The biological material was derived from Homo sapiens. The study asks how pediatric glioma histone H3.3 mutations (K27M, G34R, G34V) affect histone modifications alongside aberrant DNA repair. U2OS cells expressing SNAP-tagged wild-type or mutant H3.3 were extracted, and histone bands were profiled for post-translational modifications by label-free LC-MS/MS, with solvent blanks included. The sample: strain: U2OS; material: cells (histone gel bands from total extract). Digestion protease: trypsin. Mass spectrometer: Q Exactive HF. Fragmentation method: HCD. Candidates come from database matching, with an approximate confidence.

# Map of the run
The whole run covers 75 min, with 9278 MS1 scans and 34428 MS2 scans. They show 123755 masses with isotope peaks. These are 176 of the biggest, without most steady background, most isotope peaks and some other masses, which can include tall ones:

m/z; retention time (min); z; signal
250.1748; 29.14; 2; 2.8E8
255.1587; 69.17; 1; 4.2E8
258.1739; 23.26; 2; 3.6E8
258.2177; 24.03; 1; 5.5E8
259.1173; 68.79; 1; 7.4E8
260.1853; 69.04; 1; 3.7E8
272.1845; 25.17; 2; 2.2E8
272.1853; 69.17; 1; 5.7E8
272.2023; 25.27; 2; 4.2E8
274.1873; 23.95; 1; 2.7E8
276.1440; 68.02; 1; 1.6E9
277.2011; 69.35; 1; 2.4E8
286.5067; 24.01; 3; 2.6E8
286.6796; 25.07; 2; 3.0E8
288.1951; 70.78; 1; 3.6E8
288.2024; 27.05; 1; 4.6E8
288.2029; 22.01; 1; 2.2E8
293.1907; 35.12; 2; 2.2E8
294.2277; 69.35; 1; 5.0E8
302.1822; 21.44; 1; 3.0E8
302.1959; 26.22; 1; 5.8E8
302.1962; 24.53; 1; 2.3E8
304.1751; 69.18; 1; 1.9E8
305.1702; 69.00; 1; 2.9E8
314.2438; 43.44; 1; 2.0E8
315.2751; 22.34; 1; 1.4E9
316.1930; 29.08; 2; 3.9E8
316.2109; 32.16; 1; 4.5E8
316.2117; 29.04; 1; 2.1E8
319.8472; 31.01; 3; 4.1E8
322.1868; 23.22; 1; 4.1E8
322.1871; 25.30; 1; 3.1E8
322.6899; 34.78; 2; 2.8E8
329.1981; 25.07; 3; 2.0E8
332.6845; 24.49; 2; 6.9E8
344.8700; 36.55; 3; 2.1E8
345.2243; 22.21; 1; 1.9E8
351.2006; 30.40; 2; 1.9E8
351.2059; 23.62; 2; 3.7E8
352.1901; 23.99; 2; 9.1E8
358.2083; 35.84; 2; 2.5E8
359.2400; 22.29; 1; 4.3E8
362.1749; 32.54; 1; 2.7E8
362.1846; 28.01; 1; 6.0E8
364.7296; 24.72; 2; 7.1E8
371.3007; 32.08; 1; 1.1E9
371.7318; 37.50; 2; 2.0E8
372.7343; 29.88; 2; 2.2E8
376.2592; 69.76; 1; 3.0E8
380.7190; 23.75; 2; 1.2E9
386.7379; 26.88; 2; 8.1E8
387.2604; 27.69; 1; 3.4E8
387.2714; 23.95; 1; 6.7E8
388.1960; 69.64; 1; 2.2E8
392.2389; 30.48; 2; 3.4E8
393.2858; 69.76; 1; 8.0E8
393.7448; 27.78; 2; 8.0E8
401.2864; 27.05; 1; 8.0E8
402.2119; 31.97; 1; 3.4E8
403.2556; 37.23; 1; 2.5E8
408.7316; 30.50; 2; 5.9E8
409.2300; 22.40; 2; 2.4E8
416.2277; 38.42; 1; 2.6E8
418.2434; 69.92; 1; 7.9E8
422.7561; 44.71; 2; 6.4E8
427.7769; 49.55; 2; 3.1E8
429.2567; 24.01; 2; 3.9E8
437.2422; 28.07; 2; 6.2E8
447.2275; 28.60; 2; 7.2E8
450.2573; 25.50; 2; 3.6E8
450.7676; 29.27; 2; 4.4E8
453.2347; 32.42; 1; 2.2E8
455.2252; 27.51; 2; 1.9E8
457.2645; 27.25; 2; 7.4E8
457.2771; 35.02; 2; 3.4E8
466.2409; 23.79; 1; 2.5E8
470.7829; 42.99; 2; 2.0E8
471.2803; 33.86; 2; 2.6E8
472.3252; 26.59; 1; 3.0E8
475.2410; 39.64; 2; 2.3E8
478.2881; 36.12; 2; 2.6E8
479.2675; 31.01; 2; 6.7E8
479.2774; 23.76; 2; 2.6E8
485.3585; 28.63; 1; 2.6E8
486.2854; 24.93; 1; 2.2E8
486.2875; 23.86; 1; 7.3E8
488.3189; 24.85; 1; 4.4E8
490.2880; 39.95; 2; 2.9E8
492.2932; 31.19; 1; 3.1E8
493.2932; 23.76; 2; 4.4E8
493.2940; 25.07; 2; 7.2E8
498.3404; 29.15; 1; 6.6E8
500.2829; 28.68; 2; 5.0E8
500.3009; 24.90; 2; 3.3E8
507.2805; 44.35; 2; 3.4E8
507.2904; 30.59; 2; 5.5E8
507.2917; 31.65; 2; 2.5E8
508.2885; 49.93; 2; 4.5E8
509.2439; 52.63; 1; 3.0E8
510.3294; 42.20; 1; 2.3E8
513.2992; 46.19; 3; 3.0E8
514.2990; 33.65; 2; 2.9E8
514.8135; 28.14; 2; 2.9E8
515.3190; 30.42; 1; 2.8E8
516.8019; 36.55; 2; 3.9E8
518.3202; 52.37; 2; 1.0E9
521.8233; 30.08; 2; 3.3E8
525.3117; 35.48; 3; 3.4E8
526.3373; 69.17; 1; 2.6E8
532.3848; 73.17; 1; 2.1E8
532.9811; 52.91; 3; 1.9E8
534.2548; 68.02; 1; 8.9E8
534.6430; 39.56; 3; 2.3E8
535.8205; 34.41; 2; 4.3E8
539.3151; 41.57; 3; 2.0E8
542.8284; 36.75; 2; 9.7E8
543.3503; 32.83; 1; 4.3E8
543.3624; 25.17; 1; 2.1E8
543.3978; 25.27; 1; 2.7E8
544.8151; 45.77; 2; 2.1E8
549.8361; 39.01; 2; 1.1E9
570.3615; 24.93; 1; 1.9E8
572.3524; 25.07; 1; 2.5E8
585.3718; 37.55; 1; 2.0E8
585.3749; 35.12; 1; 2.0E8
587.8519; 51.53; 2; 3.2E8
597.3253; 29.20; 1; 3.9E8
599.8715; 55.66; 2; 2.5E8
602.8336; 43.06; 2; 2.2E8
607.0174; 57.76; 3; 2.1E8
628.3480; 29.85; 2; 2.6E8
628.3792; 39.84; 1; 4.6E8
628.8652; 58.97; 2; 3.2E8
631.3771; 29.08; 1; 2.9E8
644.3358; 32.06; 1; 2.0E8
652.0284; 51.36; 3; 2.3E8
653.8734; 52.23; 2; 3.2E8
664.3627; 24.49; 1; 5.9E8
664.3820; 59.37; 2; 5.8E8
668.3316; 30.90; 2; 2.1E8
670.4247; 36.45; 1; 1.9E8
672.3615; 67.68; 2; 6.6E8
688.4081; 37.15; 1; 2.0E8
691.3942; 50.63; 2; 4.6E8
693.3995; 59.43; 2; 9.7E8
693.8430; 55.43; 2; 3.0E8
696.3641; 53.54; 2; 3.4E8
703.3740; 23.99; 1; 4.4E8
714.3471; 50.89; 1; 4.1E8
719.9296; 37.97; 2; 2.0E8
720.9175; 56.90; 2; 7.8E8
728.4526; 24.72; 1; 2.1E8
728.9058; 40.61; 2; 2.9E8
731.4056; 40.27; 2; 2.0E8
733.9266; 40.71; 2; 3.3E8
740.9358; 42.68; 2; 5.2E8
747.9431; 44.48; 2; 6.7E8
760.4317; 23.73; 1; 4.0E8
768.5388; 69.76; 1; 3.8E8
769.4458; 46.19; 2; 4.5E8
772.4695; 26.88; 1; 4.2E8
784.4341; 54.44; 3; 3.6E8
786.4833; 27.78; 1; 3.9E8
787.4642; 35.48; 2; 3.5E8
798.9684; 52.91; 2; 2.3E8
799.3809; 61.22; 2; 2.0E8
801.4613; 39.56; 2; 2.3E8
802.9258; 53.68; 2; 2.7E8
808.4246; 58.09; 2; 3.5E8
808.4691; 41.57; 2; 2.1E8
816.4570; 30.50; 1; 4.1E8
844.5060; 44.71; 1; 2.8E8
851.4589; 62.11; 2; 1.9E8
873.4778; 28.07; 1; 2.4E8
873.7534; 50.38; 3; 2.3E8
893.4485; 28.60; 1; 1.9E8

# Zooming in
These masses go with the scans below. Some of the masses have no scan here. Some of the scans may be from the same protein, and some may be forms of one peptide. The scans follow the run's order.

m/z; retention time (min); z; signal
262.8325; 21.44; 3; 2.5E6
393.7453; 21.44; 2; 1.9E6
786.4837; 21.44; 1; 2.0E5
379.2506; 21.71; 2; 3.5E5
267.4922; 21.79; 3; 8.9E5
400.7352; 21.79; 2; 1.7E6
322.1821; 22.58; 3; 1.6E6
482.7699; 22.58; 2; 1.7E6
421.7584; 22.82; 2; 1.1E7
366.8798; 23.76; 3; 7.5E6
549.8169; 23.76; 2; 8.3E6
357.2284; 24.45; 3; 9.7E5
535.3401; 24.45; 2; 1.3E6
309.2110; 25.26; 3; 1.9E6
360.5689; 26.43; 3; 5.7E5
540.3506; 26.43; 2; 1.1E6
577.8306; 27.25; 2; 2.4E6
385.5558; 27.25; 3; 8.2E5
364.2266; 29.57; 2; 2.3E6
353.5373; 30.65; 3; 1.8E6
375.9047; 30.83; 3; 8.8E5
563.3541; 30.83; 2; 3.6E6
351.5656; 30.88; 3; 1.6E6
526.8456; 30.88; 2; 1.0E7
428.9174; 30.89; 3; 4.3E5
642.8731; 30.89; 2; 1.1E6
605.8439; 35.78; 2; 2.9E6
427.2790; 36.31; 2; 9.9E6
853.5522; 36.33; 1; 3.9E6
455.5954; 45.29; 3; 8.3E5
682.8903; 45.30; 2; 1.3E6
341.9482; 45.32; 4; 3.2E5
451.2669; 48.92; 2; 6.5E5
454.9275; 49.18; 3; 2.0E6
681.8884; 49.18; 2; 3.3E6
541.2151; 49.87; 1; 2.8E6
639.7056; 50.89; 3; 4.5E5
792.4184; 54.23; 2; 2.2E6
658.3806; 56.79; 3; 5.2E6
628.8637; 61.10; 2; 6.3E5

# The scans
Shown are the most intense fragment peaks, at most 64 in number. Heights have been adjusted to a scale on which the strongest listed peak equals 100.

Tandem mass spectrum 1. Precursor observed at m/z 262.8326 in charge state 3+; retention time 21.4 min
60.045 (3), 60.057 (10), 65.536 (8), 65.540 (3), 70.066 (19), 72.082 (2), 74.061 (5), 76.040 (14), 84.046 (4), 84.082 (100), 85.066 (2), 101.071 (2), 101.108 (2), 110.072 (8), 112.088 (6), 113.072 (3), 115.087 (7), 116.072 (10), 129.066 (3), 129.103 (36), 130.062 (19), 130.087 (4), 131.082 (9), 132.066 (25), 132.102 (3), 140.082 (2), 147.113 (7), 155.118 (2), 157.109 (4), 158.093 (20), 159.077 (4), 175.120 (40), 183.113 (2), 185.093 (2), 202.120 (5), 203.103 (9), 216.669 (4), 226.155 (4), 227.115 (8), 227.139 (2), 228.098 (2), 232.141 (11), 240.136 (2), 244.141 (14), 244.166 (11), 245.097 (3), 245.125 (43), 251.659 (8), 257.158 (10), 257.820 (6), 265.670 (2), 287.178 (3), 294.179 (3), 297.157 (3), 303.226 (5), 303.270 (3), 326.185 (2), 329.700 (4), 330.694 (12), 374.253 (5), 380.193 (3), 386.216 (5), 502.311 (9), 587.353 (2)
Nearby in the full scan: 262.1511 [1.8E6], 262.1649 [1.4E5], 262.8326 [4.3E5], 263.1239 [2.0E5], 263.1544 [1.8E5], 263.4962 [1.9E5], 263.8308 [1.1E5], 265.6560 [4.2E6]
Peptide call: KAGGTKPK
Conf.: probable
From: Histone H1.2 (H1-2, P16403)
Peak assignments: 70.066 imm(P), 74.061 y1²⁺, 84.082 imm(K-NH3), 101.108 a1, 129.103 y1-H2O, 130.087 y1-NH3, 147.113 y1, 183.113 b2-NH3, 226.155 y2-H2O, 227.139 y2-NH3, 240.136 b3-NH3, 244.166 y2, 257.158 b3, 265.670 y5²⁺, 294.179 y6²⁺, 297.157 b4-NH3, 329.700 y7²⁺, 587.353 y6

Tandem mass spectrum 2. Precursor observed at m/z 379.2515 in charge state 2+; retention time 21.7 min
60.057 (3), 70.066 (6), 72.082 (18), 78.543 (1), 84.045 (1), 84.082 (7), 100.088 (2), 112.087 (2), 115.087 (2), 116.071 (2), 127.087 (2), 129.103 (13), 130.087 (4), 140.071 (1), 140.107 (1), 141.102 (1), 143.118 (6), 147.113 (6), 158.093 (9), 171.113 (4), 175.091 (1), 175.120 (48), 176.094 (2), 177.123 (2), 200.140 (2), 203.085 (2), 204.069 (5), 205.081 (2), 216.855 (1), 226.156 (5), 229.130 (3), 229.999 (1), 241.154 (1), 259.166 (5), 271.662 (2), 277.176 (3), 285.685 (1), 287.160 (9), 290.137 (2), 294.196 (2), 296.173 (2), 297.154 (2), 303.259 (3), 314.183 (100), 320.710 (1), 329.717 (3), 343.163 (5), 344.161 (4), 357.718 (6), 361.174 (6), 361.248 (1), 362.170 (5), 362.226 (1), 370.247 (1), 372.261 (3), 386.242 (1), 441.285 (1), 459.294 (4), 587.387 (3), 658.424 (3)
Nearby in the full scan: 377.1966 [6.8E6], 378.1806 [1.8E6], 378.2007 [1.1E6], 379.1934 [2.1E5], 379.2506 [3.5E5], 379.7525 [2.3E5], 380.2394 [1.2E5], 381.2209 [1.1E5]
Peptide call: VAKSPKK
Conf.: confident
From: Histone H1.2 (H1-2, P16403) (or a close relative)
Peak assignments: 70.066 imm(P), 72.082 imm(V), 84.082 imm(K-NH3), 129.103 y1-H2O, 130.087 y1-NH3, 143.118 a2, 147.113 y1, 171.113 b2, 285.685 y5-NH3²⁺, 294.196 y5²⁺, 320.710 y6-H2O²⁺, 329.717 y6²⁺, 370.247 precursor-H2O²⁺, 372.261 y3, 386.242 b4, 441.285 y4-H2O, 459.294 y4, 587.387 y5, 658.424 y6

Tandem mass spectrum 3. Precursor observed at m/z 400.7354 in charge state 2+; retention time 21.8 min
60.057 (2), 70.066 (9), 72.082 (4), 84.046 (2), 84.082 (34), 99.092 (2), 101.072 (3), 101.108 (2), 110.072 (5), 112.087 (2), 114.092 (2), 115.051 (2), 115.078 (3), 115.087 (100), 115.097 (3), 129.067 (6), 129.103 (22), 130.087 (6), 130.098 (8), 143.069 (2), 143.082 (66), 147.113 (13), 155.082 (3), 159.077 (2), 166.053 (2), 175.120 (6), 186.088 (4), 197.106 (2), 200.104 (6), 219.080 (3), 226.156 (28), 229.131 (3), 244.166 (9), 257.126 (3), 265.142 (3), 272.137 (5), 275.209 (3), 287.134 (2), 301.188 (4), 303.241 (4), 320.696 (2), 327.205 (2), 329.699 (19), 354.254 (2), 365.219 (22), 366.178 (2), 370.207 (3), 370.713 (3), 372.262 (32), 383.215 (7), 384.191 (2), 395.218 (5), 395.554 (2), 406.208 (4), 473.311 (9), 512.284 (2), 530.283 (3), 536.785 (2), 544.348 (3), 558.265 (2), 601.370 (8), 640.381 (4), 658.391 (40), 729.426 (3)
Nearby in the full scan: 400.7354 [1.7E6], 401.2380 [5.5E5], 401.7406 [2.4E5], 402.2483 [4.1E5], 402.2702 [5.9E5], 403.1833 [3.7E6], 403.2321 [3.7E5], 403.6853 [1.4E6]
Peptide call: AAGGATPKK
Conf.: confident
From: Histone H1.2 (H1-2, P16403)
Peak assignments: 70.066 imm(P), 84.082 imm(K-NH3), 101.072 int AG-CO, 101.108 imm(K), 115.051 int GG, 115.087 a2, 129.067 int AG, 129.103 y1-H2O, 130.087 y1-NH3, 143.082 b2, 147.113 y1, 186.088 int AGG, 200.104 b3, 226.156 int PK, 229.131 a4, 257.126 b4, 275.209 y2, 287.134 int GGAT, 301.188 y6²⁺, 320.696 y7-H2O²⁺, 327.205 int TPK, 329.699 y7²⁺, 354.254 y3-H2O, 365.219 y8²⁺, 372.262 y3, 473.311 y4, 544.348 y5, 601.370 y6, 640.381 y7-H2O, 658.391 y7, 729.426 y8

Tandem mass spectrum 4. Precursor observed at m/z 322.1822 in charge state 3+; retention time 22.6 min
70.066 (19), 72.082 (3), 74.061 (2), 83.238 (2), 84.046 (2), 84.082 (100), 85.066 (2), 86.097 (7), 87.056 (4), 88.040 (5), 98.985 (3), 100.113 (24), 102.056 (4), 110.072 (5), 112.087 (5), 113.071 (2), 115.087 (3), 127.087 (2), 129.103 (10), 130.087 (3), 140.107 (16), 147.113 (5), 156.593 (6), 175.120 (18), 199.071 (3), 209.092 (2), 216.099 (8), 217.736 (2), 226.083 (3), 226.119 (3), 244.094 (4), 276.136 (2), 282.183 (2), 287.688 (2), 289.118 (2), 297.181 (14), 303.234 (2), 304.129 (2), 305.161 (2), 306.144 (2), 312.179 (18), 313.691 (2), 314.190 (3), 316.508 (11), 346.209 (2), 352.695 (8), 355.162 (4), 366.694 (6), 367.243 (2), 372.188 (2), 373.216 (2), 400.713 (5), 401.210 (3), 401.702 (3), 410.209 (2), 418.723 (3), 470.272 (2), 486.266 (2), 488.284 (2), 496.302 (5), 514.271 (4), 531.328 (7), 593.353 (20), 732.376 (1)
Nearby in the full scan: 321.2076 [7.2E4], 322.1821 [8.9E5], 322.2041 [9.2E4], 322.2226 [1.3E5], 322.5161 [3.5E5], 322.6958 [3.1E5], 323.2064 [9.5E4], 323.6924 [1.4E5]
Peptide call: KNEPK[+56.0262]HR
Conf.: probable
From: Small ribosomal subunit protein eS24 (RPS24, P62847)
Peak assignments: 70.066 imm(P), 84.046 imm(E-H2O), 84.082 imm(K-NH3), 87.056 imm(N), 102.056 imm(E), 110.072 imm(H), 112.087 imm(R-NH3), 113.071 b2-H2O²⁺, 156.593 y2²⁺, 175.120 y1, 226.119 b2-NH3, 297.181 y4²⁺, 312.179 y2, 316.508 precursor-NH3³⁺, 352.695 y5-H2O²⁺, 355.162 b3-NH3, 372.188 b3, 410.209 y6-NH3²⁺, 418.723 y6²⁺, 496.302 y3, 593.353 y4

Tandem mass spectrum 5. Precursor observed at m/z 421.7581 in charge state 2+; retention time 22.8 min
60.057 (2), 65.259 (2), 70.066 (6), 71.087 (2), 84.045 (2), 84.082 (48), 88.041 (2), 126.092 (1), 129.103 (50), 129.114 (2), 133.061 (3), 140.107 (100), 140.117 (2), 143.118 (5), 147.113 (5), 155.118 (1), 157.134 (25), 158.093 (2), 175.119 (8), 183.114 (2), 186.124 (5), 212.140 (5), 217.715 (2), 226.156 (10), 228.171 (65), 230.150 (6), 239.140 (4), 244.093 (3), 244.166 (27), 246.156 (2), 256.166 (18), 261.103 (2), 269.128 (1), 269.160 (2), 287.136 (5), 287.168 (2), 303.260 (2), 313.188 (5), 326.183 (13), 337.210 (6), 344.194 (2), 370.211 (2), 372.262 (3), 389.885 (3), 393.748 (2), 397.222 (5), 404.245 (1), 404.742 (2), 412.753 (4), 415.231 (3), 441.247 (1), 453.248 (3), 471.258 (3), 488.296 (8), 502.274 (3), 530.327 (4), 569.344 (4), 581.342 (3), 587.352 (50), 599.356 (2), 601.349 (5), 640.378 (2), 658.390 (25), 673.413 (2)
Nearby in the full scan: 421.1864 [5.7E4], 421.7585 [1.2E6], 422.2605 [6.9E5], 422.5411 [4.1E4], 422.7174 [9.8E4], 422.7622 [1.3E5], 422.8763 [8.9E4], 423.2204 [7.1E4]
Relative to scan 1, the neutral mass is about 56.03 Da heavier. Shared peaks include that scan's y1, y2 and y6. Moved by the same mass: that scan's b3 to 313.188.
Peptide call: K[+56.0262]AGGTKPK
Conf.: probable
From: Histone H1.2 (H1-2, P16403)
Peak assignments: 70.066 imm(P), 84.082 imm(K-NH3), 129.103 y1-H2O, 147.113 y1, 157.134 a1, 212.140 int TK-H2O, 226.156 y2-H2O, 228.171 a2, 230.150 int TK, 239.140 b2-NH3, 244.166 y2, 256.166 b2, 287.136 int AGGT, 313.188 b3, 344.194 int GGTK, 370.211 b4, 372.262 y3, 412.753 precursor-H2O²⁺, 453.248 b5-H2O, 471.258 b5, 530.327 y5, 569.344 y6-H2O, 581.342 b6-H2O, 587.352 y6, 599.356 b6, 640.378 y7-H2O, 658.390 y7

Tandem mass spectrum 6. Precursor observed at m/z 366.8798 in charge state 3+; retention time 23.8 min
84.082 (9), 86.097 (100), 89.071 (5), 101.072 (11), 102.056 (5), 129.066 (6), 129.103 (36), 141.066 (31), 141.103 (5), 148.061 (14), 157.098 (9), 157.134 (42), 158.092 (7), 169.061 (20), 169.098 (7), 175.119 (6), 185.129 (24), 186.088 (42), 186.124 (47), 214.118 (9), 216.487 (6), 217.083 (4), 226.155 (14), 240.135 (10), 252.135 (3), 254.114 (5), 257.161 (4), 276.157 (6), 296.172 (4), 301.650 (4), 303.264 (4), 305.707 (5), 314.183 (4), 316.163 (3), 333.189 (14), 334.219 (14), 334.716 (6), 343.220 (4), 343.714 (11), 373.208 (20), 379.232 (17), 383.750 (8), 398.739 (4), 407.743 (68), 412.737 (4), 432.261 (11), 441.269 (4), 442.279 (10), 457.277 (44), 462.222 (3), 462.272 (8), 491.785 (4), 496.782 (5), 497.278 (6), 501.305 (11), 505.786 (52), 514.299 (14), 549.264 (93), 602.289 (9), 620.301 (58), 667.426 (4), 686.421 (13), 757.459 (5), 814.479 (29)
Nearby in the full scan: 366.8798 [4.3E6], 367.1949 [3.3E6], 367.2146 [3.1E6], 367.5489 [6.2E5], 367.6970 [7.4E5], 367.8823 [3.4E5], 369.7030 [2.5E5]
Peptide call: ANVGAGKKPKE
Conf.: confident
From: Small ribosomal subunit protein eS24 (RPS24, P62847)
Peak assignments: 84.082 imm(K-NH3), 102.056 imm(E), 148.061 y1, 158.092 a2, 169.061 b2-NH3, 186.088 b2, 257.161 a3, 276.157 y2, 314.183 int GAGK, 343.714 y6²⁺, 373.208 y3, 379.232 y7²⁺, 398.739 y8-H2O²⁺, 407.743 y8²⁺, 457.277 y9²⁺, 501.305 y4, 505.786 y10-NH3²⁺, 514.299 y10²⁺, 686.421 y6, 757.459 y7, 814.479 y8

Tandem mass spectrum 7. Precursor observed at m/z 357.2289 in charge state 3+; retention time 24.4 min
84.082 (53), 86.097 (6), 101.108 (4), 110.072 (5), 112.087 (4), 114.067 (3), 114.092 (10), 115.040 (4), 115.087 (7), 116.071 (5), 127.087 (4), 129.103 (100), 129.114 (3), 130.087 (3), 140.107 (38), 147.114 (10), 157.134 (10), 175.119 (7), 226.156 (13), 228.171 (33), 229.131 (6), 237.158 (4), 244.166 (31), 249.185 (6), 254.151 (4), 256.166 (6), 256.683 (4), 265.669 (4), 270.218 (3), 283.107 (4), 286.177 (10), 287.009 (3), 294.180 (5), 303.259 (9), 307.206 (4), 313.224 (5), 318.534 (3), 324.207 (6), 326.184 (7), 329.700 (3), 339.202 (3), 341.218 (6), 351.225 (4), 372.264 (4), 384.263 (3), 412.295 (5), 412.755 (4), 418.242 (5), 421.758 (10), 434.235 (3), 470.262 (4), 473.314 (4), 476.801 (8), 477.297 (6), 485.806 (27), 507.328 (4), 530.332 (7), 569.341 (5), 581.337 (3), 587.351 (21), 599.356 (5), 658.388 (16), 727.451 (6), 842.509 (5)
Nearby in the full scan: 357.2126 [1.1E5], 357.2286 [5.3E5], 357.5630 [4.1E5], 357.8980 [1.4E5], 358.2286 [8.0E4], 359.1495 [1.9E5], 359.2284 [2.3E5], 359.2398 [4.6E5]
Against scan 5, this peptide measures about 227.16 Da heavier. Shared peaks include that scan's y1, y2, y3, y5, y6 and y7.
Peptide call: VKK[+56.0262]AGGTKPK
Conf.: probable
From: Histone H1.2 (H1-2, P16403)
Peak assignments: 84.082 imm(K-NH3), 101.108 imm(K), 129.103 y1-H2O, 130.087 y1-NH3, 147.114 y1, 226.156 y2-H2O, 228.171 b2, 237.158 y4²⁺, 244.166 y2, 265.669 y5²⁺, 294.180 y6²⁺, 324.207 y9³⁺, 329.700 y7²⁺, 351.225 precursor-H2O³⁺, 372.264 y3, 384.263 int KK[+56.0262]A, 412.295 b3, 412.755 y8-H2O²⁺, 421.758 y8²⁺, 473.314 y4, 476.801 y9-H2O²⁺, 477.297 y9-NH3²⁺, 485.806 y9²⁺, 530.332 y5, 569.341 y6-H2O, 587.351 y6, 658.388 y7, 842.509 y8

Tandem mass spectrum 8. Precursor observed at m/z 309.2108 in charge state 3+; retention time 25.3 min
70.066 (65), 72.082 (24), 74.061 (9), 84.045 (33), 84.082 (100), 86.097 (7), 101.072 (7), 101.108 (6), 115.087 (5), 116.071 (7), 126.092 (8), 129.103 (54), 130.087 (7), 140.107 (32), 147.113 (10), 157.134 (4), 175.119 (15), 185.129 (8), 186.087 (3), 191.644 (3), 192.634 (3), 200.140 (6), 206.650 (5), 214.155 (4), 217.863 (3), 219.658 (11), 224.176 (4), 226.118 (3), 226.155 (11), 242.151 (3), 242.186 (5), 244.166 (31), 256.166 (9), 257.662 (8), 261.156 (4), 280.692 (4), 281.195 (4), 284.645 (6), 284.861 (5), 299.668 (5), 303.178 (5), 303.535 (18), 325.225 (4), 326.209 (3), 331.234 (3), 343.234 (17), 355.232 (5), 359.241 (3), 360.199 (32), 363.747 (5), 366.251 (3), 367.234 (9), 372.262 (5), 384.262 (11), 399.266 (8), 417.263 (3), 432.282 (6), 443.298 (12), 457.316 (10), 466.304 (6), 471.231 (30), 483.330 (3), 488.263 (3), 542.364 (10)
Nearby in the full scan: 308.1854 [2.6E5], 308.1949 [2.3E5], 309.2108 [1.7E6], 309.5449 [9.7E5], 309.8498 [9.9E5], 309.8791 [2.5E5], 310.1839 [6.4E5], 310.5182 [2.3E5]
Peptide call: KAK[+56.0262]VAKPK
Conf.: probable
From: Histone H1.2 (H1-2, P16403)
Peak assignments: 70.066 imm(P), 72.082 imm(V), 74.061 y1²⁺, 84.082 imm(K-NH3), 101.108 a1, 129.103 y1-H2O, 130.087 y1-NH3, 147.113 y1, 192.634 b3²⁺, 200.140 b2, 226.155 y2-H2O, 244.166 y2, 303.535 precursor-NH3³⁺, 355.232 y3-NH3, 363.747 y6²⁺, 366.251 b3-H2O, 367.234 b3-NH3, 372.262 y3, 384.262 b3, 399.266 y7²⁺, 443.298 y4, 466.304 b4-NH3, 483.330 b4, 542.364 y5

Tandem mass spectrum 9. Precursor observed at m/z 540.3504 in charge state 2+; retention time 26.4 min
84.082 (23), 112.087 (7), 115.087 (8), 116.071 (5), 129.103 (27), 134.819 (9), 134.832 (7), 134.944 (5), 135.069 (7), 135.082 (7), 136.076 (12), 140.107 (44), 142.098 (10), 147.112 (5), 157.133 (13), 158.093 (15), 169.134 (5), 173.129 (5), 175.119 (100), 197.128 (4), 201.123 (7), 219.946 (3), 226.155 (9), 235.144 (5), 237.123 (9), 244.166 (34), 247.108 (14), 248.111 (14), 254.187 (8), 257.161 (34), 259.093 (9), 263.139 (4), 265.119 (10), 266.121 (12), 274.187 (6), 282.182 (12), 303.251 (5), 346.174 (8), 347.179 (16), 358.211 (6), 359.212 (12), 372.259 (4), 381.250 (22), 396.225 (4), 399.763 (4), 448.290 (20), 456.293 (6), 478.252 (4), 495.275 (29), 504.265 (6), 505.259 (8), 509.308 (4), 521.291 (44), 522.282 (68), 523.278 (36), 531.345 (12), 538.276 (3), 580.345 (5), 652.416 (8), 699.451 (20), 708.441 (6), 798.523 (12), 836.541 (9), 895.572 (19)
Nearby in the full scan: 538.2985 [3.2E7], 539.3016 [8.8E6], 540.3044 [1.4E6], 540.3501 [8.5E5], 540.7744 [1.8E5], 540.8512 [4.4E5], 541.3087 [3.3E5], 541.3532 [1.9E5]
Peptide call: K[+56.0262]PVGAAKKPK
Conf.: probable
From: Histone H1.2 (H1-2, P16403)
Peak assignments: 84.082 imm(K-NH3), 129.103 y1-H2O, 147.112 y1, 157.133 a1, 226.155 y2-H2O, 244.166 y2, 254.187 a2, 282.182 b2, 372.259 y3, 381.250 b3, 396.225 int PVGAA, 399.763 y8²⁺, 448.290 y9²⁺, 509.308 b5, 531.345 precursor-H2O²⁺, 580.345 b6, 699.451 y7, 708.441 b7, 798.523 y8, 836.541 b8, 895.572 y9

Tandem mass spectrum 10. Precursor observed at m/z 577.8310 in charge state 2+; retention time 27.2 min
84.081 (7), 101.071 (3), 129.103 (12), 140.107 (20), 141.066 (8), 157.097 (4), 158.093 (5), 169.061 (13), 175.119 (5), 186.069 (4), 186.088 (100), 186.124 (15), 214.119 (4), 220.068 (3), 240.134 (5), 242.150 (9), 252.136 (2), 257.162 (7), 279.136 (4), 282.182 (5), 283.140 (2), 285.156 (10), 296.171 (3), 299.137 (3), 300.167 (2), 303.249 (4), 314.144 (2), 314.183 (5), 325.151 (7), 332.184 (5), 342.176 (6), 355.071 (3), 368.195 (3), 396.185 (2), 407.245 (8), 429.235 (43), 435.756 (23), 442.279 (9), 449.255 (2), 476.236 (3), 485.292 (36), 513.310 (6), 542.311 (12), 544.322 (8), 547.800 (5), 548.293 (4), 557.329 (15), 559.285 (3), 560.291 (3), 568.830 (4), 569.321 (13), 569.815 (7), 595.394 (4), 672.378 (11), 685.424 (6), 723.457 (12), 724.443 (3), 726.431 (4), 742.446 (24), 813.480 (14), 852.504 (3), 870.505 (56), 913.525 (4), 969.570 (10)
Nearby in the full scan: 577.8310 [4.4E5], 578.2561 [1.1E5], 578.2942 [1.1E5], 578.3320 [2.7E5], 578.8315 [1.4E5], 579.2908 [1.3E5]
Relative to scan 6, this peptide measures about 56.03 Da heavier. Recurring here: that scan's b2. Moved by the same mass: that scan's y2 to 332.184, y3 to 429.235, y4 to 557.329, y6 to 742.446, y7 to 813.480.
Peptide call: ANVGAGKKPK[+56.0262]E
Conf.: probable
From: Small ribosomal subunit protein eS24 (RPS24, P62847)
Peak assignments: 84.081 imm(K-NH3), 129.103 int VG-CO, 157.097 int VG, 158.093 a2, 169.061 b2-NH3, 186.088 b2, 186.124 int GK, 214.119 int NV, 257.162 a3, 282.182 int PK[+56.0262], 285.156 b3, 314.183 a4, 325.151 b4-NH3, 332.184 y2, 342.176 b4, 396.185 b5-NH3, 407.245 y7²⁺, 429.235 y3, 435.756 y8²⁺, 485.292 y9²⁺, 542.311 y10²⁺, 557.329 y4, 568.830 precursor-H2O²⁺, 569.321 precursor-NH3²⁺, 685.424 y5, 726.431 b8, 742.446 y6, 813.480 y7, 870.505 y8, 969.570 y9

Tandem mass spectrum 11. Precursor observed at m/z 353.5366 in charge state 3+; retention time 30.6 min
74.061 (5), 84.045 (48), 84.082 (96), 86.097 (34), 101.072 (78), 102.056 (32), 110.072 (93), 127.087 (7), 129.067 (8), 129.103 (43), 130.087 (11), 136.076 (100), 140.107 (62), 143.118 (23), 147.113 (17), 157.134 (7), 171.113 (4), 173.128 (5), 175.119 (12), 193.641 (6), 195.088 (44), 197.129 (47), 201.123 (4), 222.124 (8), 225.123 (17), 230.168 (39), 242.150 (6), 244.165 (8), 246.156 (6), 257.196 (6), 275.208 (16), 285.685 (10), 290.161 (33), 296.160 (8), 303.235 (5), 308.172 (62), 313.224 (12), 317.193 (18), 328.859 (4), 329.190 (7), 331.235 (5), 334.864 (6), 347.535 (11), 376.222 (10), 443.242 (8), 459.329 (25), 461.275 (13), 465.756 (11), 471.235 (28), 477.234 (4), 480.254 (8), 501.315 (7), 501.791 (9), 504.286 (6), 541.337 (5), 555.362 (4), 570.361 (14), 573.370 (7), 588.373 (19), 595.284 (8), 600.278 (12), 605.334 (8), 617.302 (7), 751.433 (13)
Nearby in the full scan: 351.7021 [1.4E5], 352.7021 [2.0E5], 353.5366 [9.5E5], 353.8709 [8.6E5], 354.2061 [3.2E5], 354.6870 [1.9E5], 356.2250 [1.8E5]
Peptide call: HGLYEK[+56.0262]KK
Conf.: possible
Runners-up: HGLYEKK[+56.0262]K (possible)
The doubt is over which residue is modified.
From: Small ribosomal subunit protein eS24 (RPS24, P62847)
Peak assignments (first sequence): 74.061 y1²⁺, 84.045 imm(E-H2O), 84.082 imm(K-NH3), 86.097 imm(L/I), 102.056 imm(E), 110.072 imm(H), 129.103 y1-H2O, 130.087 y1-NH3, 136.076 imm(Y), 143.118 int GL-CO, 147.113 y1, 171.113 int GL, 195.088 b2, 230.168 y3²⁺, 257.196 y2-H2O, 275.208 y2, 285.685 y4-H2O²⁺, 290.161 b3-H2O, 308.172 b3, 313.224 int K[+56.0262]K, 347.535 precursor-H2O³⁺, 376.222 y5²⁺, 443.242 a4, 459.329 y3, 461.275 y7²⁺, 471.235 b4, 477.234 int YEK[+56.0262], 570.361 y4-H2O, 588.373 y4, 600.278 b5, 751.433 y5

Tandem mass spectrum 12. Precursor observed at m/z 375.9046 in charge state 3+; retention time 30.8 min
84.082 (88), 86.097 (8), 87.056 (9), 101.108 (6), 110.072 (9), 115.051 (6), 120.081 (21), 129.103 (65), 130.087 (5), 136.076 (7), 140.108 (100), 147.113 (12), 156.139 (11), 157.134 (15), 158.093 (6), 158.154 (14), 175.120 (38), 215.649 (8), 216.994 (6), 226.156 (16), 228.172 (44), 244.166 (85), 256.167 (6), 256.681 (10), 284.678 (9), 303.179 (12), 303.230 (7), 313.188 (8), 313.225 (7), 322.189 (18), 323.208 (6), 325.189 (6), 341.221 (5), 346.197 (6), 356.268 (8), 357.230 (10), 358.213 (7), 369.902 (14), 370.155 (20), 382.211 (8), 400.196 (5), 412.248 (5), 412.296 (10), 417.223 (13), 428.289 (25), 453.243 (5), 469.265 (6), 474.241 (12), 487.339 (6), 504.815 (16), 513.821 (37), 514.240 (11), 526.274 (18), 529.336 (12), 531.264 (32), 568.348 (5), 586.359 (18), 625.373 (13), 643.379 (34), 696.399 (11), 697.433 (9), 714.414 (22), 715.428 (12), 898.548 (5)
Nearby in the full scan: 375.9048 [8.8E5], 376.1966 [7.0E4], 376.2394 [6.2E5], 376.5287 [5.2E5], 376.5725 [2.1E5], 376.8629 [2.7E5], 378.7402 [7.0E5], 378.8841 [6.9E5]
Compared with scan 7, this peptide measures about 56.03 Da heavier. Shared peaks include scan 7's b2, b3, y1 and y2. Shifted by that mass: that scan's y3 to 428.289, y4 to 529.336, y5 to 586.359, y6 to 643.379, y7 to 714.414.
Peptide call: VKK[+56.0262]AGGTK[+56.0262]PK
Conf.: probable
From: Histone H1.2 (H1-2, P16403)
Peak assignments: 84.082 imm(K-NH3), 101.108 imm(K), 129.103 y1-H2O, 130.087 y1-NH3, 147.113 y1, 226.156 y2-H2O, 228.172 b2, 244.166 y2, 256.167 y4-H2O²⁺, 284.678 y5-H2O²⁺, 313.188 y6-H2O²⁺, 369.902 precursor-H2O³⁺, 412.296 b3, 428.289 y3, 504.815 y9-H2O²⁺, 513.821 y9²⁺, 529.336 y4, 568.348 y5-H2O, 586.359 y5, 625.373 y6-H2O, 643.379 y6, 714.414 y7, 898.548 y8

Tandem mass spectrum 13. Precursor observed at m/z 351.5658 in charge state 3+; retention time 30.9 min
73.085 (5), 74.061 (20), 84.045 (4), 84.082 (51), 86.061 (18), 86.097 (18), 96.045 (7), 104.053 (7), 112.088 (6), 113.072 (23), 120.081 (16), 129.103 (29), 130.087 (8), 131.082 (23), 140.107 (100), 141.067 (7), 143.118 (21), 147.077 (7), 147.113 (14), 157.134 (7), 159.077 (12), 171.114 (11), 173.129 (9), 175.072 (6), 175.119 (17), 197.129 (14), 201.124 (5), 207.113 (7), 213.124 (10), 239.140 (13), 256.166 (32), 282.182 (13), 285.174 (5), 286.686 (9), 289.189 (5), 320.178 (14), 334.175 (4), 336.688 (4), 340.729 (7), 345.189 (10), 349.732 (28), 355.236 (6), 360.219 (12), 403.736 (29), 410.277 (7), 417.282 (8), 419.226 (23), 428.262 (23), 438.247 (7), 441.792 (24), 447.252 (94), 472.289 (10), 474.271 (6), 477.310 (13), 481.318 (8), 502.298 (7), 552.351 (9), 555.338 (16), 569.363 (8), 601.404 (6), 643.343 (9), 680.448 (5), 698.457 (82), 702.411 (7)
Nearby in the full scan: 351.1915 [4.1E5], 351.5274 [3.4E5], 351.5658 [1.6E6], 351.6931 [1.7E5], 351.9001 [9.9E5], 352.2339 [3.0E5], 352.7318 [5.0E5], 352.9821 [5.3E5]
Peptide call: VAK[+56.0262]PK[+56.0262]KAAK
Conf.: probable
From: Histone H1.2 (H1-2, P16403)
Peak assignments: 74.061 y1²⁺, 84.082 imm(K-NH3), 129.103 y1-H2O, 130.087 y1-NH3, 143.118 a2, 147.113 y1, 171.114 b2, 201.124 y2-NH3, 289.189 y3, 349.732 y6²⁺, 355.236 b3, 410.277 int PK[+56.0262]K, 417.282 y4, 441.792 y7²⁺, 477.310 y8²⁺, 481.318 int PK[+56.0262]KA, 552.351 int PK[+56.0262]KAA, 601.404 y5, 698.457 y6

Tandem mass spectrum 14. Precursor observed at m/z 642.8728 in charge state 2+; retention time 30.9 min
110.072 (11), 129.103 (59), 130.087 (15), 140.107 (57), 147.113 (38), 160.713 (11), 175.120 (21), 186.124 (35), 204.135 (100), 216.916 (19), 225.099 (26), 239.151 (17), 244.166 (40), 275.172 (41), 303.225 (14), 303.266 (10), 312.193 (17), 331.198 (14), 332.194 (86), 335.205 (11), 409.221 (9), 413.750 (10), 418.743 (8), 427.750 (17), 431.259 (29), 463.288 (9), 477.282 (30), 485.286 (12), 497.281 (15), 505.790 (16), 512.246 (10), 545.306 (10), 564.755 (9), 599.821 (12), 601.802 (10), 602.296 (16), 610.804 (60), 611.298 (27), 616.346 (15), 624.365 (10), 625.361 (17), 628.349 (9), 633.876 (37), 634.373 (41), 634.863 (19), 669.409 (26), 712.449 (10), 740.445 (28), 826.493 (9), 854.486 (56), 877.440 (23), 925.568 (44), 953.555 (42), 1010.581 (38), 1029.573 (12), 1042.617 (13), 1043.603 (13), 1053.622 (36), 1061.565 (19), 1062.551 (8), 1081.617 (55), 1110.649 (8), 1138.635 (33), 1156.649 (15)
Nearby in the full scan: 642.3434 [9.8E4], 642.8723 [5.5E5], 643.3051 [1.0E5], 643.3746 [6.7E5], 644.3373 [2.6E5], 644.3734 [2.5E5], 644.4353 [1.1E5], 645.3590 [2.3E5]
Peptide call: VRGTAK[+56.0262]ANVGAGK
Conf.: probable
From: Small ribosomal subunit protein eS24 (RPS24, P62847)
Peak assignments: 129.103 y1-H2O, 130.087 y1-NH3, 147.113 y1, 186.124 y2-H2O, 204.135 y2, 239.151 b2-NH3, 275.172 y3, 332.194 y4, 335.205 b6²⁺, 418.743 b8-H2O²⁺, 427.750 b8²⁺, 431.259 y5, 477.282 b9²⁺, 485.286 b5, 497.281 b10-NH3²⁺, 505.790 b10²⁺, 545.306 y6, 616.346 y7, 669.409 b6, 712.449 a7, 740.445 b7, 826.493 a8, 854.486 b8, 953.555 b9, 1010.581 b10, 1029.573 y11, 1053.622 a11, 1081.617 b11, 1110.649 a12, 1138.635 b12

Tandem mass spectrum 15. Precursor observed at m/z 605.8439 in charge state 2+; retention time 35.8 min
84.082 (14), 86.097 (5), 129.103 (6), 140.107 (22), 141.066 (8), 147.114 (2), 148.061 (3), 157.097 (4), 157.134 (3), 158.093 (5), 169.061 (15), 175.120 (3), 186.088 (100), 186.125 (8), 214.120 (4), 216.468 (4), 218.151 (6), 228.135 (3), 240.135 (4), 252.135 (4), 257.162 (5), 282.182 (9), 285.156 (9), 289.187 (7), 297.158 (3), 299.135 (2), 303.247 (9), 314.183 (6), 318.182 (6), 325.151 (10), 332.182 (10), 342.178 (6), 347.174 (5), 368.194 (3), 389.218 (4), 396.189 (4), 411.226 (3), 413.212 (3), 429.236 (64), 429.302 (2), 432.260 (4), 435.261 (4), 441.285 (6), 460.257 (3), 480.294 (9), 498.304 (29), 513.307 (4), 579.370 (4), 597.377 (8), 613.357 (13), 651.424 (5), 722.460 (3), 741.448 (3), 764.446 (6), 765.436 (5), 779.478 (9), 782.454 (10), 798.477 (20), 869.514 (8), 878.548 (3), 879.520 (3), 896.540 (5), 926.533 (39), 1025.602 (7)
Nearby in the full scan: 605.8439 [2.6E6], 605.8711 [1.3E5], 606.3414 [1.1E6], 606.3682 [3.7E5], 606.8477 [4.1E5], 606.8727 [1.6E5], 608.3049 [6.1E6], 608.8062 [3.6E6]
Against scan 10, the neutral mass is about 56.03 Da heavier. Recurring here: scan 10's b2, b3, b4, y2 and y3. Shifted by that mass: scan 10's b8 to 782.454, y4 to 613.357, y5 to 741.448, y6 to 798.477, y7 to 869.514.
Peptide call: ANVGAGKK[+56.0262]PK[+56.0262]E
Conf.: probable
From: Small ribosomal subunit protein eS24 (RPS24, P62847)
Peak assignments: 84.082 imm(K-NH3), 129.103 int VG-CO, 148.061 y1, 157.097 int VG, 158.093 a2, 169.061 b2-NH3, 186.088 b2, 186.125 int GK, 214.120 int NV, 228.135 int VGA, 257.162 a3, 282.182 int K[+56.0262]P, 285.156 b3, 314.183 a4, 325.151 b4-NH3, 332.182 y2, 342.178 b4, 396.189 b5-NH3, 411.226 y3-H2O, 413.212 b5, 429.236 y3, 435.261 y7²⁺, 441.285 int AGKK[+56.0262], 513.307 y9²⁺, 613.357 y4, 741.448 y5, 764.446 b8-H2O, 782.454 b8, 798.477 y6, 869.514 y7, 926.533 y8, 1025.602 y9

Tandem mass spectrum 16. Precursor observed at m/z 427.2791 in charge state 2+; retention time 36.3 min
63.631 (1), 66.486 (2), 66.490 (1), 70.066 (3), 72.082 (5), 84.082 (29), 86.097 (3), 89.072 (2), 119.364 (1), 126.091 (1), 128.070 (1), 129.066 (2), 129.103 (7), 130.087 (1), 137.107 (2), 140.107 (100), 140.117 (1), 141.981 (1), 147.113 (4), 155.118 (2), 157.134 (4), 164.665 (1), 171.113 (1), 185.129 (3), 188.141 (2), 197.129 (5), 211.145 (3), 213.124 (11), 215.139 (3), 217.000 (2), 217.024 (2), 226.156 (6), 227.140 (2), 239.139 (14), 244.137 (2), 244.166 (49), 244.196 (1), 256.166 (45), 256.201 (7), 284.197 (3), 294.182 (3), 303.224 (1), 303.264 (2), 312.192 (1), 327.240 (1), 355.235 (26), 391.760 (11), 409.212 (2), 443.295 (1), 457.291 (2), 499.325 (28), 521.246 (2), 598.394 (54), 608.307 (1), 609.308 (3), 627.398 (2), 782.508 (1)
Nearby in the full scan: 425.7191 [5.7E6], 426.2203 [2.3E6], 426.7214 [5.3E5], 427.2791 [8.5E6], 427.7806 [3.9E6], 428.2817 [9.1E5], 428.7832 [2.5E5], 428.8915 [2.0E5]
Peptide call: AK[+56.0262]VAK[+56.0262]PK
Conf.: probable
From: Histone H1.2 (H1-2, P16403)
Peak assignments: 70.066 imm(P), 72.082 imm(V), 84.082 imm(K-NH3), 129.103 y1-H2O, 130.087 y1-NH3, 147.113 y1, 171.113 int VA, 226.156 y2-H2O, 227.140 y2-NH3, 239.139 b2-NH3, 244.166 y2, 256.166 b2, 256.201 int K[+56.0262]V-CO, 284.197 int K[+56.0262]V, 327.240 a3, 355.235 b3, 391.760 y6²⁺, 499.325 y4, 598.394 y5, 782.508 y6

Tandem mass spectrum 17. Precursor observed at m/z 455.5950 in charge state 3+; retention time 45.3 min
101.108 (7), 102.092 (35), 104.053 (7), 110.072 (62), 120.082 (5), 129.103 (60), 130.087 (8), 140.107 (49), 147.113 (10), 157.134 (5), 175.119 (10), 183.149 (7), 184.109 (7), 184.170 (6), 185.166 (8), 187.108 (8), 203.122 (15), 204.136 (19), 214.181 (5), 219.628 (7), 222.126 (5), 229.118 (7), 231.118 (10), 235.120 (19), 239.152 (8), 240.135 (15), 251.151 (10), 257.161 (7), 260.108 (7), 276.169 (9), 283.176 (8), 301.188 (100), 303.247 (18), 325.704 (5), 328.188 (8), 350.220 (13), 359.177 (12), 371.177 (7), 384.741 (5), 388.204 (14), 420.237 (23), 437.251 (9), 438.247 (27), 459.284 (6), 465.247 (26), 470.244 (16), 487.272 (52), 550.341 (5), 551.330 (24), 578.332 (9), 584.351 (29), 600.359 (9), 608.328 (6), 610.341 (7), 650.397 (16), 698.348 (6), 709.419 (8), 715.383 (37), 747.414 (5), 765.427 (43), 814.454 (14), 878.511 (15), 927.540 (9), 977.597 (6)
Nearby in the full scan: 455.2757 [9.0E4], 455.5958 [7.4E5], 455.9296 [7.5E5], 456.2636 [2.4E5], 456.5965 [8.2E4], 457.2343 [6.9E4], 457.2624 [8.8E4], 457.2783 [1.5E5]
Peptide call: KQMVIDVLHPGK
Conf.: confident
From: Small ribosomal subunit protein eS24 (RPS24, P62847)
Peak assignments: 101.108 a1, 104.053 imm(M), 110.072 imm(H), 129.103 y1-H2O, 130.087 y1-NH3, 147.113 y1, 187.108 y2-NH3, 203.122 int MV-CO, 204.136 y2, 219.628 y4²⁺, 229.118 int ID, 231.118 int MV, 235.120 int HP, 239.152 b2-H2O, 240.135 b2-NH3, 251.151 int LH, 257.161 b2, 260.108 int QM, 276.169 y5²⁺, 283.176 y3-H2O, 301.188 y3, 325.704 y6²⁺, 328.188 int VID, 350.220 int VLH, 359.177 int QMV, 371.177 b3-NH3, 388.204 b3, 420.237 y4-H2O, 438.247 y4, 465.247 int DVLH, 470.244 b4-NH3, 487.272 b4, 551.330 y5, 600.359 b5, 650.397 y6, 698.348 b6-NH3, 715.383 b6, 747.414 y7-H2O, 765.427 y7, 814.454 b7, 878.511 y8, 927.540 b8

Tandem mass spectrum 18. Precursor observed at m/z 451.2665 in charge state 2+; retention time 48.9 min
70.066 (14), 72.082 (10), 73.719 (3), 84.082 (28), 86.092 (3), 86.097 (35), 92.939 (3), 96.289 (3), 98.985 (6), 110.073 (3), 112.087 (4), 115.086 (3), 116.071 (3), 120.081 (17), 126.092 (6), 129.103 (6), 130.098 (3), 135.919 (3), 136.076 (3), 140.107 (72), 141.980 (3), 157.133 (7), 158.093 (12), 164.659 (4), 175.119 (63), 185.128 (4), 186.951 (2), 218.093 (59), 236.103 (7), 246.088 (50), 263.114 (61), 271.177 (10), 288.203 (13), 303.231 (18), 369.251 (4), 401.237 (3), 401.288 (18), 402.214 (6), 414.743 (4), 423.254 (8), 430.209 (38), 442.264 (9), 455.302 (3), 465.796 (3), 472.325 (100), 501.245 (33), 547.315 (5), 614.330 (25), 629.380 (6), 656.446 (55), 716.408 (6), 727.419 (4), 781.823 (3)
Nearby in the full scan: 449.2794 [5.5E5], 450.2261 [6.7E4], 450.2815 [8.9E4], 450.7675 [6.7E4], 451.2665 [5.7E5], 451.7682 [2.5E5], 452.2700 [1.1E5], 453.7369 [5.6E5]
Peptide call: SGREK[+56.0262]LR
Conf.: likely
Runners-up: SERQLLR (unlikely)
The evidence is split between these peptides.
From: Protein-tyrosine sulfotransferase 2 (TPST2, O60704), if the peptide is right
Peak assignments (first sequence): 86.097 imm(L/I), 112.087 imm(R-NH3), 158.093 y1-NH3, 175.119 y1, 271.177 y2-NH3, 288.203 y2, 402.214 a4, 430.209 b4, 442.264 precursor-H2O²⁺, 455.302 y3-NH3, 472.325 y3, 614.330 b5, 727.419 b6

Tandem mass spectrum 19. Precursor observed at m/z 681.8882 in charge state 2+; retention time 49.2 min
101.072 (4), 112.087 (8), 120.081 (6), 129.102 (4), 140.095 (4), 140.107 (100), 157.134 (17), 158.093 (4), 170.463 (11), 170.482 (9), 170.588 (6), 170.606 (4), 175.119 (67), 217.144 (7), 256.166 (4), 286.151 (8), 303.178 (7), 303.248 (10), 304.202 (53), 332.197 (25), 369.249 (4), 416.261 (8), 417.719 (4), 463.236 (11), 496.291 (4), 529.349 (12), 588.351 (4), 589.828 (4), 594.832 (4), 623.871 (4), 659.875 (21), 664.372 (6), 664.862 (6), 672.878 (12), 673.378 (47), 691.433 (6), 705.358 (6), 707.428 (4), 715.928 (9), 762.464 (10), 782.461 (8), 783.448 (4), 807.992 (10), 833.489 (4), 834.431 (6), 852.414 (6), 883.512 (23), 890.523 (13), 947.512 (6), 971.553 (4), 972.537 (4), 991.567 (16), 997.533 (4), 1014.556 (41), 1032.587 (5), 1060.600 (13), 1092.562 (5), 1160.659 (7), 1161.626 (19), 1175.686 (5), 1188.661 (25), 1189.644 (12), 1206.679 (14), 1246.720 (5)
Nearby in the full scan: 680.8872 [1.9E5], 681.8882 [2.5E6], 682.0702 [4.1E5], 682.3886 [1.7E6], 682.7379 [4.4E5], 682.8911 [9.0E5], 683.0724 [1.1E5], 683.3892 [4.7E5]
Peptide call: K[+56.0262]FMTNRLLQR
Conf.: probable
From: Small ribosomal subunit protein eS24 (RPS24, P62847)
Peak assignments: 101.072 imm(Q), 112.087 imm(R-NH3), 120.081 imm(F), 157.134 a1, 158.093 y1-NH3, 175.119 y1, 286.151 y2-NH3, 303.178 y2, 304.202 a2, 332.197 b2, 416.261 y3, 417.719 b6²⁺, 463.236 b3, 529.349 y4, 589.828 y9²⁺, 594.832 b9²⁺, 672.878 precursor-H2O²⁺, 673.378 precursor-NH3²⁺, 782.461 y6-NH3, 834.431 b6, 883.512 y7-NH3, 947.512 b7, 1014.556 y8-NH3, 1060.600 b8, 1160.659 a9, 1161.626 y9-NH3, 1188.661 b9

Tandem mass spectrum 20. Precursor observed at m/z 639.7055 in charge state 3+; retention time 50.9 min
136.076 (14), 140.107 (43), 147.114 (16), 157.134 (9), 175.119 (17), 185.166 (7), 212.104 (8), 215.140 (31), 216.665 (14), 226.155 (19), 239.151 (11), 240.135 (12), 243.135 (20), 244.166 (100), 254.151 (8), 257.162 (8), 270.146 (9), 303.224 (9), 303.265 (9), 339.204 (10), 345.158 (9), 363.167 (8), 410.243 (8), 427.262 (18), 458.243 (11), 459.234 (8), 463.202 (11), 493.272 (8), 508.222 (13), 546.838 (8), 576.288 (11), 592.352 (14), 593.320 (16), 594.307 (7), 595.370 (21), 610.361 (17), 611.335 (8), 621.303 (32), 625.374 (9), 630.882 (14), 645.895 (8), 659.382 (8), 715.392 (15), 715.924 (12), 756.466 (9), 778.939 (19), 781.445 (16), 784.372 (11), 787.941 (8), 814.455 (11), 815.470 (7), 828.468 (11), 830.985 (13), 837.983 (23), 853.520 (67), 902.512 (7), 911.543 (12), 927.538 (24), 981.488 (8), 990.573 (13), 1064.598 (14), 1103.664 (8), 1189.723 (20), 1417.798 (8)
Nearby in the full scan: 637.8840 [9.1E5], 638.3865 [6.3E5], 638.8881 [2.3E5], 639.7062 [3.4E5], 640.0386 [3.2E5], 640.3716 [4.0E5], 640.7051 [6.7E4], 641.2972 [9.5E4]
Against scan 17, this peptide measures about 552.33 Da heavier. The peaks in common include that scan's b2, b6, b7, b8 and y1. Moved by the same mass: that scan's y2 to 756.466 (y7 here), y3 to 853.520 (y8 here), y4 to 990.573 (y9 here), y5 to 1103.664 (y10 here).
Peptide call: KQMVIDVLHPGK[+56.0262]ATVPK
Conf.: probable
From: Small ribosomal subunit protein eS24 (RPS24, P62847)
Peak assignments: 147.114 y1, 226.155 y2-H2O, 239.151 b2-H2O, 240.135 b2-NH3, 244.166 y2, 257.162 b2, 339.204 int PGK[+56.0262], 410.243 int PGK[+56.0262]A, 427.262 y8²⁺, 610.361 int PGK[+56.0262]ATV, 659.382 y12²⁺, 715.392 b6, 715.924 y13²⁺, 756.466 y7, 778.939 b14-H2O²⁺, 787.941 b14²⁺, 814.455 b7, 828.468 b15-H2O²⁺, 830.985 y15²⁺, 853.520 y8, 927.538 b8, 990.573 y9, 1064.598 b9, 1103.664 y10

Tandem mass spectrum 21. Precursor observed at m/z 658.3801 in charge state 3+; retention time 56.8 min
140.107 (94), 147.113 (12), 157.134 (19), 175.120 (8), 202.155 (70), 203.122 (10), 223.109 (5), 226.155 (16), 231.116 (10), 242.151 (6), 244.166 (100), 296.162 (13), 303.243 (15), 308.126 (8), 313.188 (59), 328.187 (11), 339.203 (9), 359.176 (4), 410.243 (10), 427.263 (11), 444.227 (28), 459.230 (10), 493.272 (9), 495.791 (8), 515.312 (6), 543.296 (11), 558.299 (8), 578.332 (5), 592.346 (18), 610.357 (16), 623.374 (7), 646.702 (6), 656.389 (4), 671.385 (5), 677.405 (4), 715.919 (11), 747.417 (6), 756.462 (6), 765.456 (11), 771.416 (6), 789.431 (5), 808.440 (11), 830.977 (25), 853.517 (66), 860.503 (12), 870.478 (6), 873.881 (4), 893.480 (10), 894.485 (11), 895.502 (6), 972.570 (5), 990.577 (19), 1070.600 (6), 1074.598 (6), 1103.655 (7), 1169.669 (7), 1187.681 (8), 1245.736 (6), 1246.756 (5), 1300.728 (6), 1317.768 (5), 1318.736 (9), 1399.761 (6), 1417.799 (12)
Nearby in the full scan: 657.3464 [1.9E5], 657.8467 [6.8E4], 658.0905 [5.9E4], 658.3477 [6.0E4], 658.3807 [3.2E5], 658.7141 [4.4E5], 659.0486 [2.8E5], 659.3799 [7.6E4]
Relative to scan 20, this peptide measures about 56.02 Da heavier. The peaks in common include scan 20's y2, y7, y8, y8²⁺, y9, y10, y13²⁺ and y15²⁺. Shifted by that mass: scan 20's b2 to 313.188, b6 to 771.416, b7 to 870.478.
Peptide call: K[+56.0262]QMVIDVLHPGK[+56.0262]ATVPK
Conf.: probable
From: Small ribosomal subunit protein eS24 (RPS24, P62847)
Peak assignments: 147.113 y1, 157.134 a1, 203.122 int MV-CO, 226.155 y2-H2O, 231.116 int MV, 242.151 int GK[+56.0262], 244.166 y2, 296.162 b2-NH3, 313.188 b2, 328.187 int VID, 339.203 int PGK[+56.0262], 359.176 int QMV, 410.243 int PGK[+56.0262]A, 427.263 y8²⁺, 444.227 b3, 459.230 int MVID, 495.791 y9²⁺, 515.312 y5, 543.296 b4, 610.357 int PGK[+56.0262]ATV, 656.389 b5, 715.919 y13²⁺, 756.462 y7, 765.456 y14²⁺, 771.416 b6, 830.977 y15²⁺, 853.517 y8, 870.478 b7, 972.570 y9-H2O, 990.577 y9, 1103.655 y10, 1300.728 y12-NH3, 1317.768 y12

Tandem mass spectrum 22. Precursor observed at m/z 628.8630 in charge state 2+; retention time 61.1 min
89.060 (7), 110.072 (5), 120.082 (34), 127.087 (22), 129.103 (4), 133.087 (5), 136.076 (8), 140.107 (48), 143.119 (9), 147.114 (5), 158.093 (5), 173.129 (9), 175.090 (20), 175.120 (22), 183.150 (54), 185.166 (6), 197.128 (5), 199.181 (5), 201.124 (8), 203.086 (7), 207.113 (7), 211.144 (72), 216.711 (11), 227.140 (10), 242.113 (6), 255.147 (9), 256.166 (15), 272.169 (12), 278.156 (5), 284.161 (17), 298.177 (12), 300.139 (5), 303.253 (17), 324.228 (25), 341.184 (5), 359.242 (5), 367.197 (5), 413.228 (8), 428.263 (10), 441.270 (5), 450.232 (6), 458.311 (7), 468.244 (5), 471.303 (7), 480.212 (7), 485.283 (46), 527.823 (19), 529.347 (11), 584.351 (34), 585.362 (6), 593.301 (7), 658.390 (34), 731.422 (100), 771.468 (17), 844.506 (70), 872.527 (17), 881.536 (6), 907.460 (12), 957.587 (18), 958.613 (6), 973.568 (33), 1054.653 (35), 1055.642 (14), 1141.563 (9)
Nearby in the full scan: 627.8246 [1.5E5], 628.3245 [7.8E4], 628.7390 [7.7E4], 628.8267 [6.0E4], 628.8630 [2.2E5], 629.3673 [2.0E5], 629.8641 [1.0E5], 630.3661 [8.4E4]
Peptide call: AMPLIFVGGVPR
Conf.: confident
From: Protein-tyrosine sulfotransferase 2 (TPST2, O60704)
Peak assignments: 120.082 imm(F), 158.093 y1-NH3, 175.090 a2, 175.120 y1, 183.150 int PL-CO, 197.128 int VP, 203.086 b2, 211.144 int PL, 255.147 y2-NH3, 272.169 y2, 284.161 y6-NH3²⁺, 300.139 b3, 324.228 int PLI, 413.228 b4, 428.263 y4, 485.283 y5, 527.823 y10²⁺, 584.351 y6, 731.422 y7, 844.506 y8, 957.587 y9, 1054.653 y10

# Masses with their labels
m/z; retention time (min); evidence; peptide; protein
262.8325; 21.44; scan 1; KAGGTKPK; H1-2
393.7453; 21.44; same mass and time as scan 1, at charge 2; KAGGTKPK; H1-2
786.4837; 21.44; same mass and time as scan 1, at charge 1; KAGGTKPK; H1-2
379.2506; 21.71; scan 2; VAKSPKK; H1-2 (or a close relative)
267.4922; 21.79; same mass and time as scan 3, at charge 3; AAGGATPKK; H1-2
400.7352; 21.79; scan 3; AAGGATPKK; H1-2
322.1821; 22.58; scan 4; KNEPK[+56.0262]HR; RPS24
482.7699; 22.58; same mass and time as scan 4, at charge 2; KNEPK[+56.0262]HR; RPS24
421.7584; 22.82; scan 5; K[+56.0262]AGGTKPK; H1-2
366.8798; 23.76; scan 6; ANVGAGKKPKE; RPS24
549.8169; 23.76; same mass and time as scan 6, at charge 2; ANVGAGKKPKE; RPS24
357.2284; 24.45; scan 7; VKK[+56.0262]AGGTKPK; H1-2
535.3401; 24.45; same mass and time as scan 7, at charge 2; VKK[+56.0262]AGGTKPK; H1-2
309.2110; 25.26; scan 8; KAK[+56.0262]VAKPK; H1-2
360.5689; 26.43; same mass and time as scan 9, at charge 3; K[+56.0262]PVGAAKKPK; H1-2
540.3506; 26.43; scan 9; K[+56.0262]PVGAAKKPK; H1-2
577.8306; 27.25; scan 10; ANVGAGKKPK[+56.0262]E; RPS24
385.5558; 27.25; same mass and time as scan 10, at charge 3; ANVGAGKKPK[+56.0262]E; RPS24
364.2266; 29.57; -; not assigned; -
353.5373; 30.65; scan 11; HGLYEK[+56.0262]KK (site uncertain); RPS24
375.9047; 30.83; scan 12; VKK[+56.0262]AGGTK[+56.0262]PK; H1-2
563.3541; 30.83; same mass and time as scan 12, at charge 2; VKK[+56.0262]AGGTK[+56.0262]PK; H1-2
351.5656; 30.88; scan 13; VAK[+56.0262]PK[+56.0262]KAAK; H1-2
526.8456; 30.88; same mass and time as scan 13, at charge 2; VAK[+56.0262]PK[+56.0262]KAAK; H1-2
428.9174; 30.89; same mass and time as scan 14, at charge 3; VRGTAK[+56.0262]ANVGAGK; RPS24
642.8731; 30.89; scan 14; VRGTAK[+56.0262]ANVGAGK; RPS24
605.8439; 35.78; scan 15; ANVGAGKK[+56.0262]PK[+56.0262]E; RPS24
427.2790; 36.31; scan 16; AK[+56.0262]VAK[+56.0262]PK; H1-2
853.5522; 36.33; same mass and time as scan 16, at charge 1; AK[+56.0262]VAK[+56.0262]PK; H1-2
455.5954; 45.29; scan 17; KQMVIDVLHPGK; RPS24
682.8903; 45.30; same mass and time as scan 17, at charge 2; KQMVIDVLHPGK; RPS24
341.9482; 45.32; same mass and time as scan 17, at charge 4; KQMVIDVLHPGK; RPS24
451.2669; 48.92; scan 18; SGREK[+56.0262]LR (uncertain); TPST2, if the peptide is right
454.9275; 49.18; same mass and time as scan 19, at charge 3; K[+56.0262]FMTNRLLQR; RPS24
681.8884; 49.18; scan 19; K[+56.0262]FMTNRLLQR; RPS24
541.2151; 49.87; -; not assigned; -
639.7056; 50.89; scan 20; KQMVIDVLHPGK[+56.0262]ATVPK; RPS24
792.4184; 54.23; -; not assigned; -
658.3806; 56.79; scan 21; K[+56.0262]QMVIDVLHPGK[+56.0262]ATVPK; RPS24
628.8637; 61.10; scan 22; AMPLIFVGGVPR; TPST2

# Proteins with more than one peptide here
- Scans 1, 2, 3, 5, 7, 8, 9, 12, 13 and 16: 8 peptides of Histone H1.2 (H1-2, P16403). These scans cover residues 120-139, 141-149 and 170-187 of its 213 residues. 1 of the peptides could also come from a close relative.
- Scans 4, 6, 10, 11, 14, 15, 17, 19, 20 and 21: 7 peptides of Small ribosomal subunit protein eS24 (RPS24, P62847). These scans cover residues 11-37, 84-90, 94-101 and 117-133 of its 133 residues.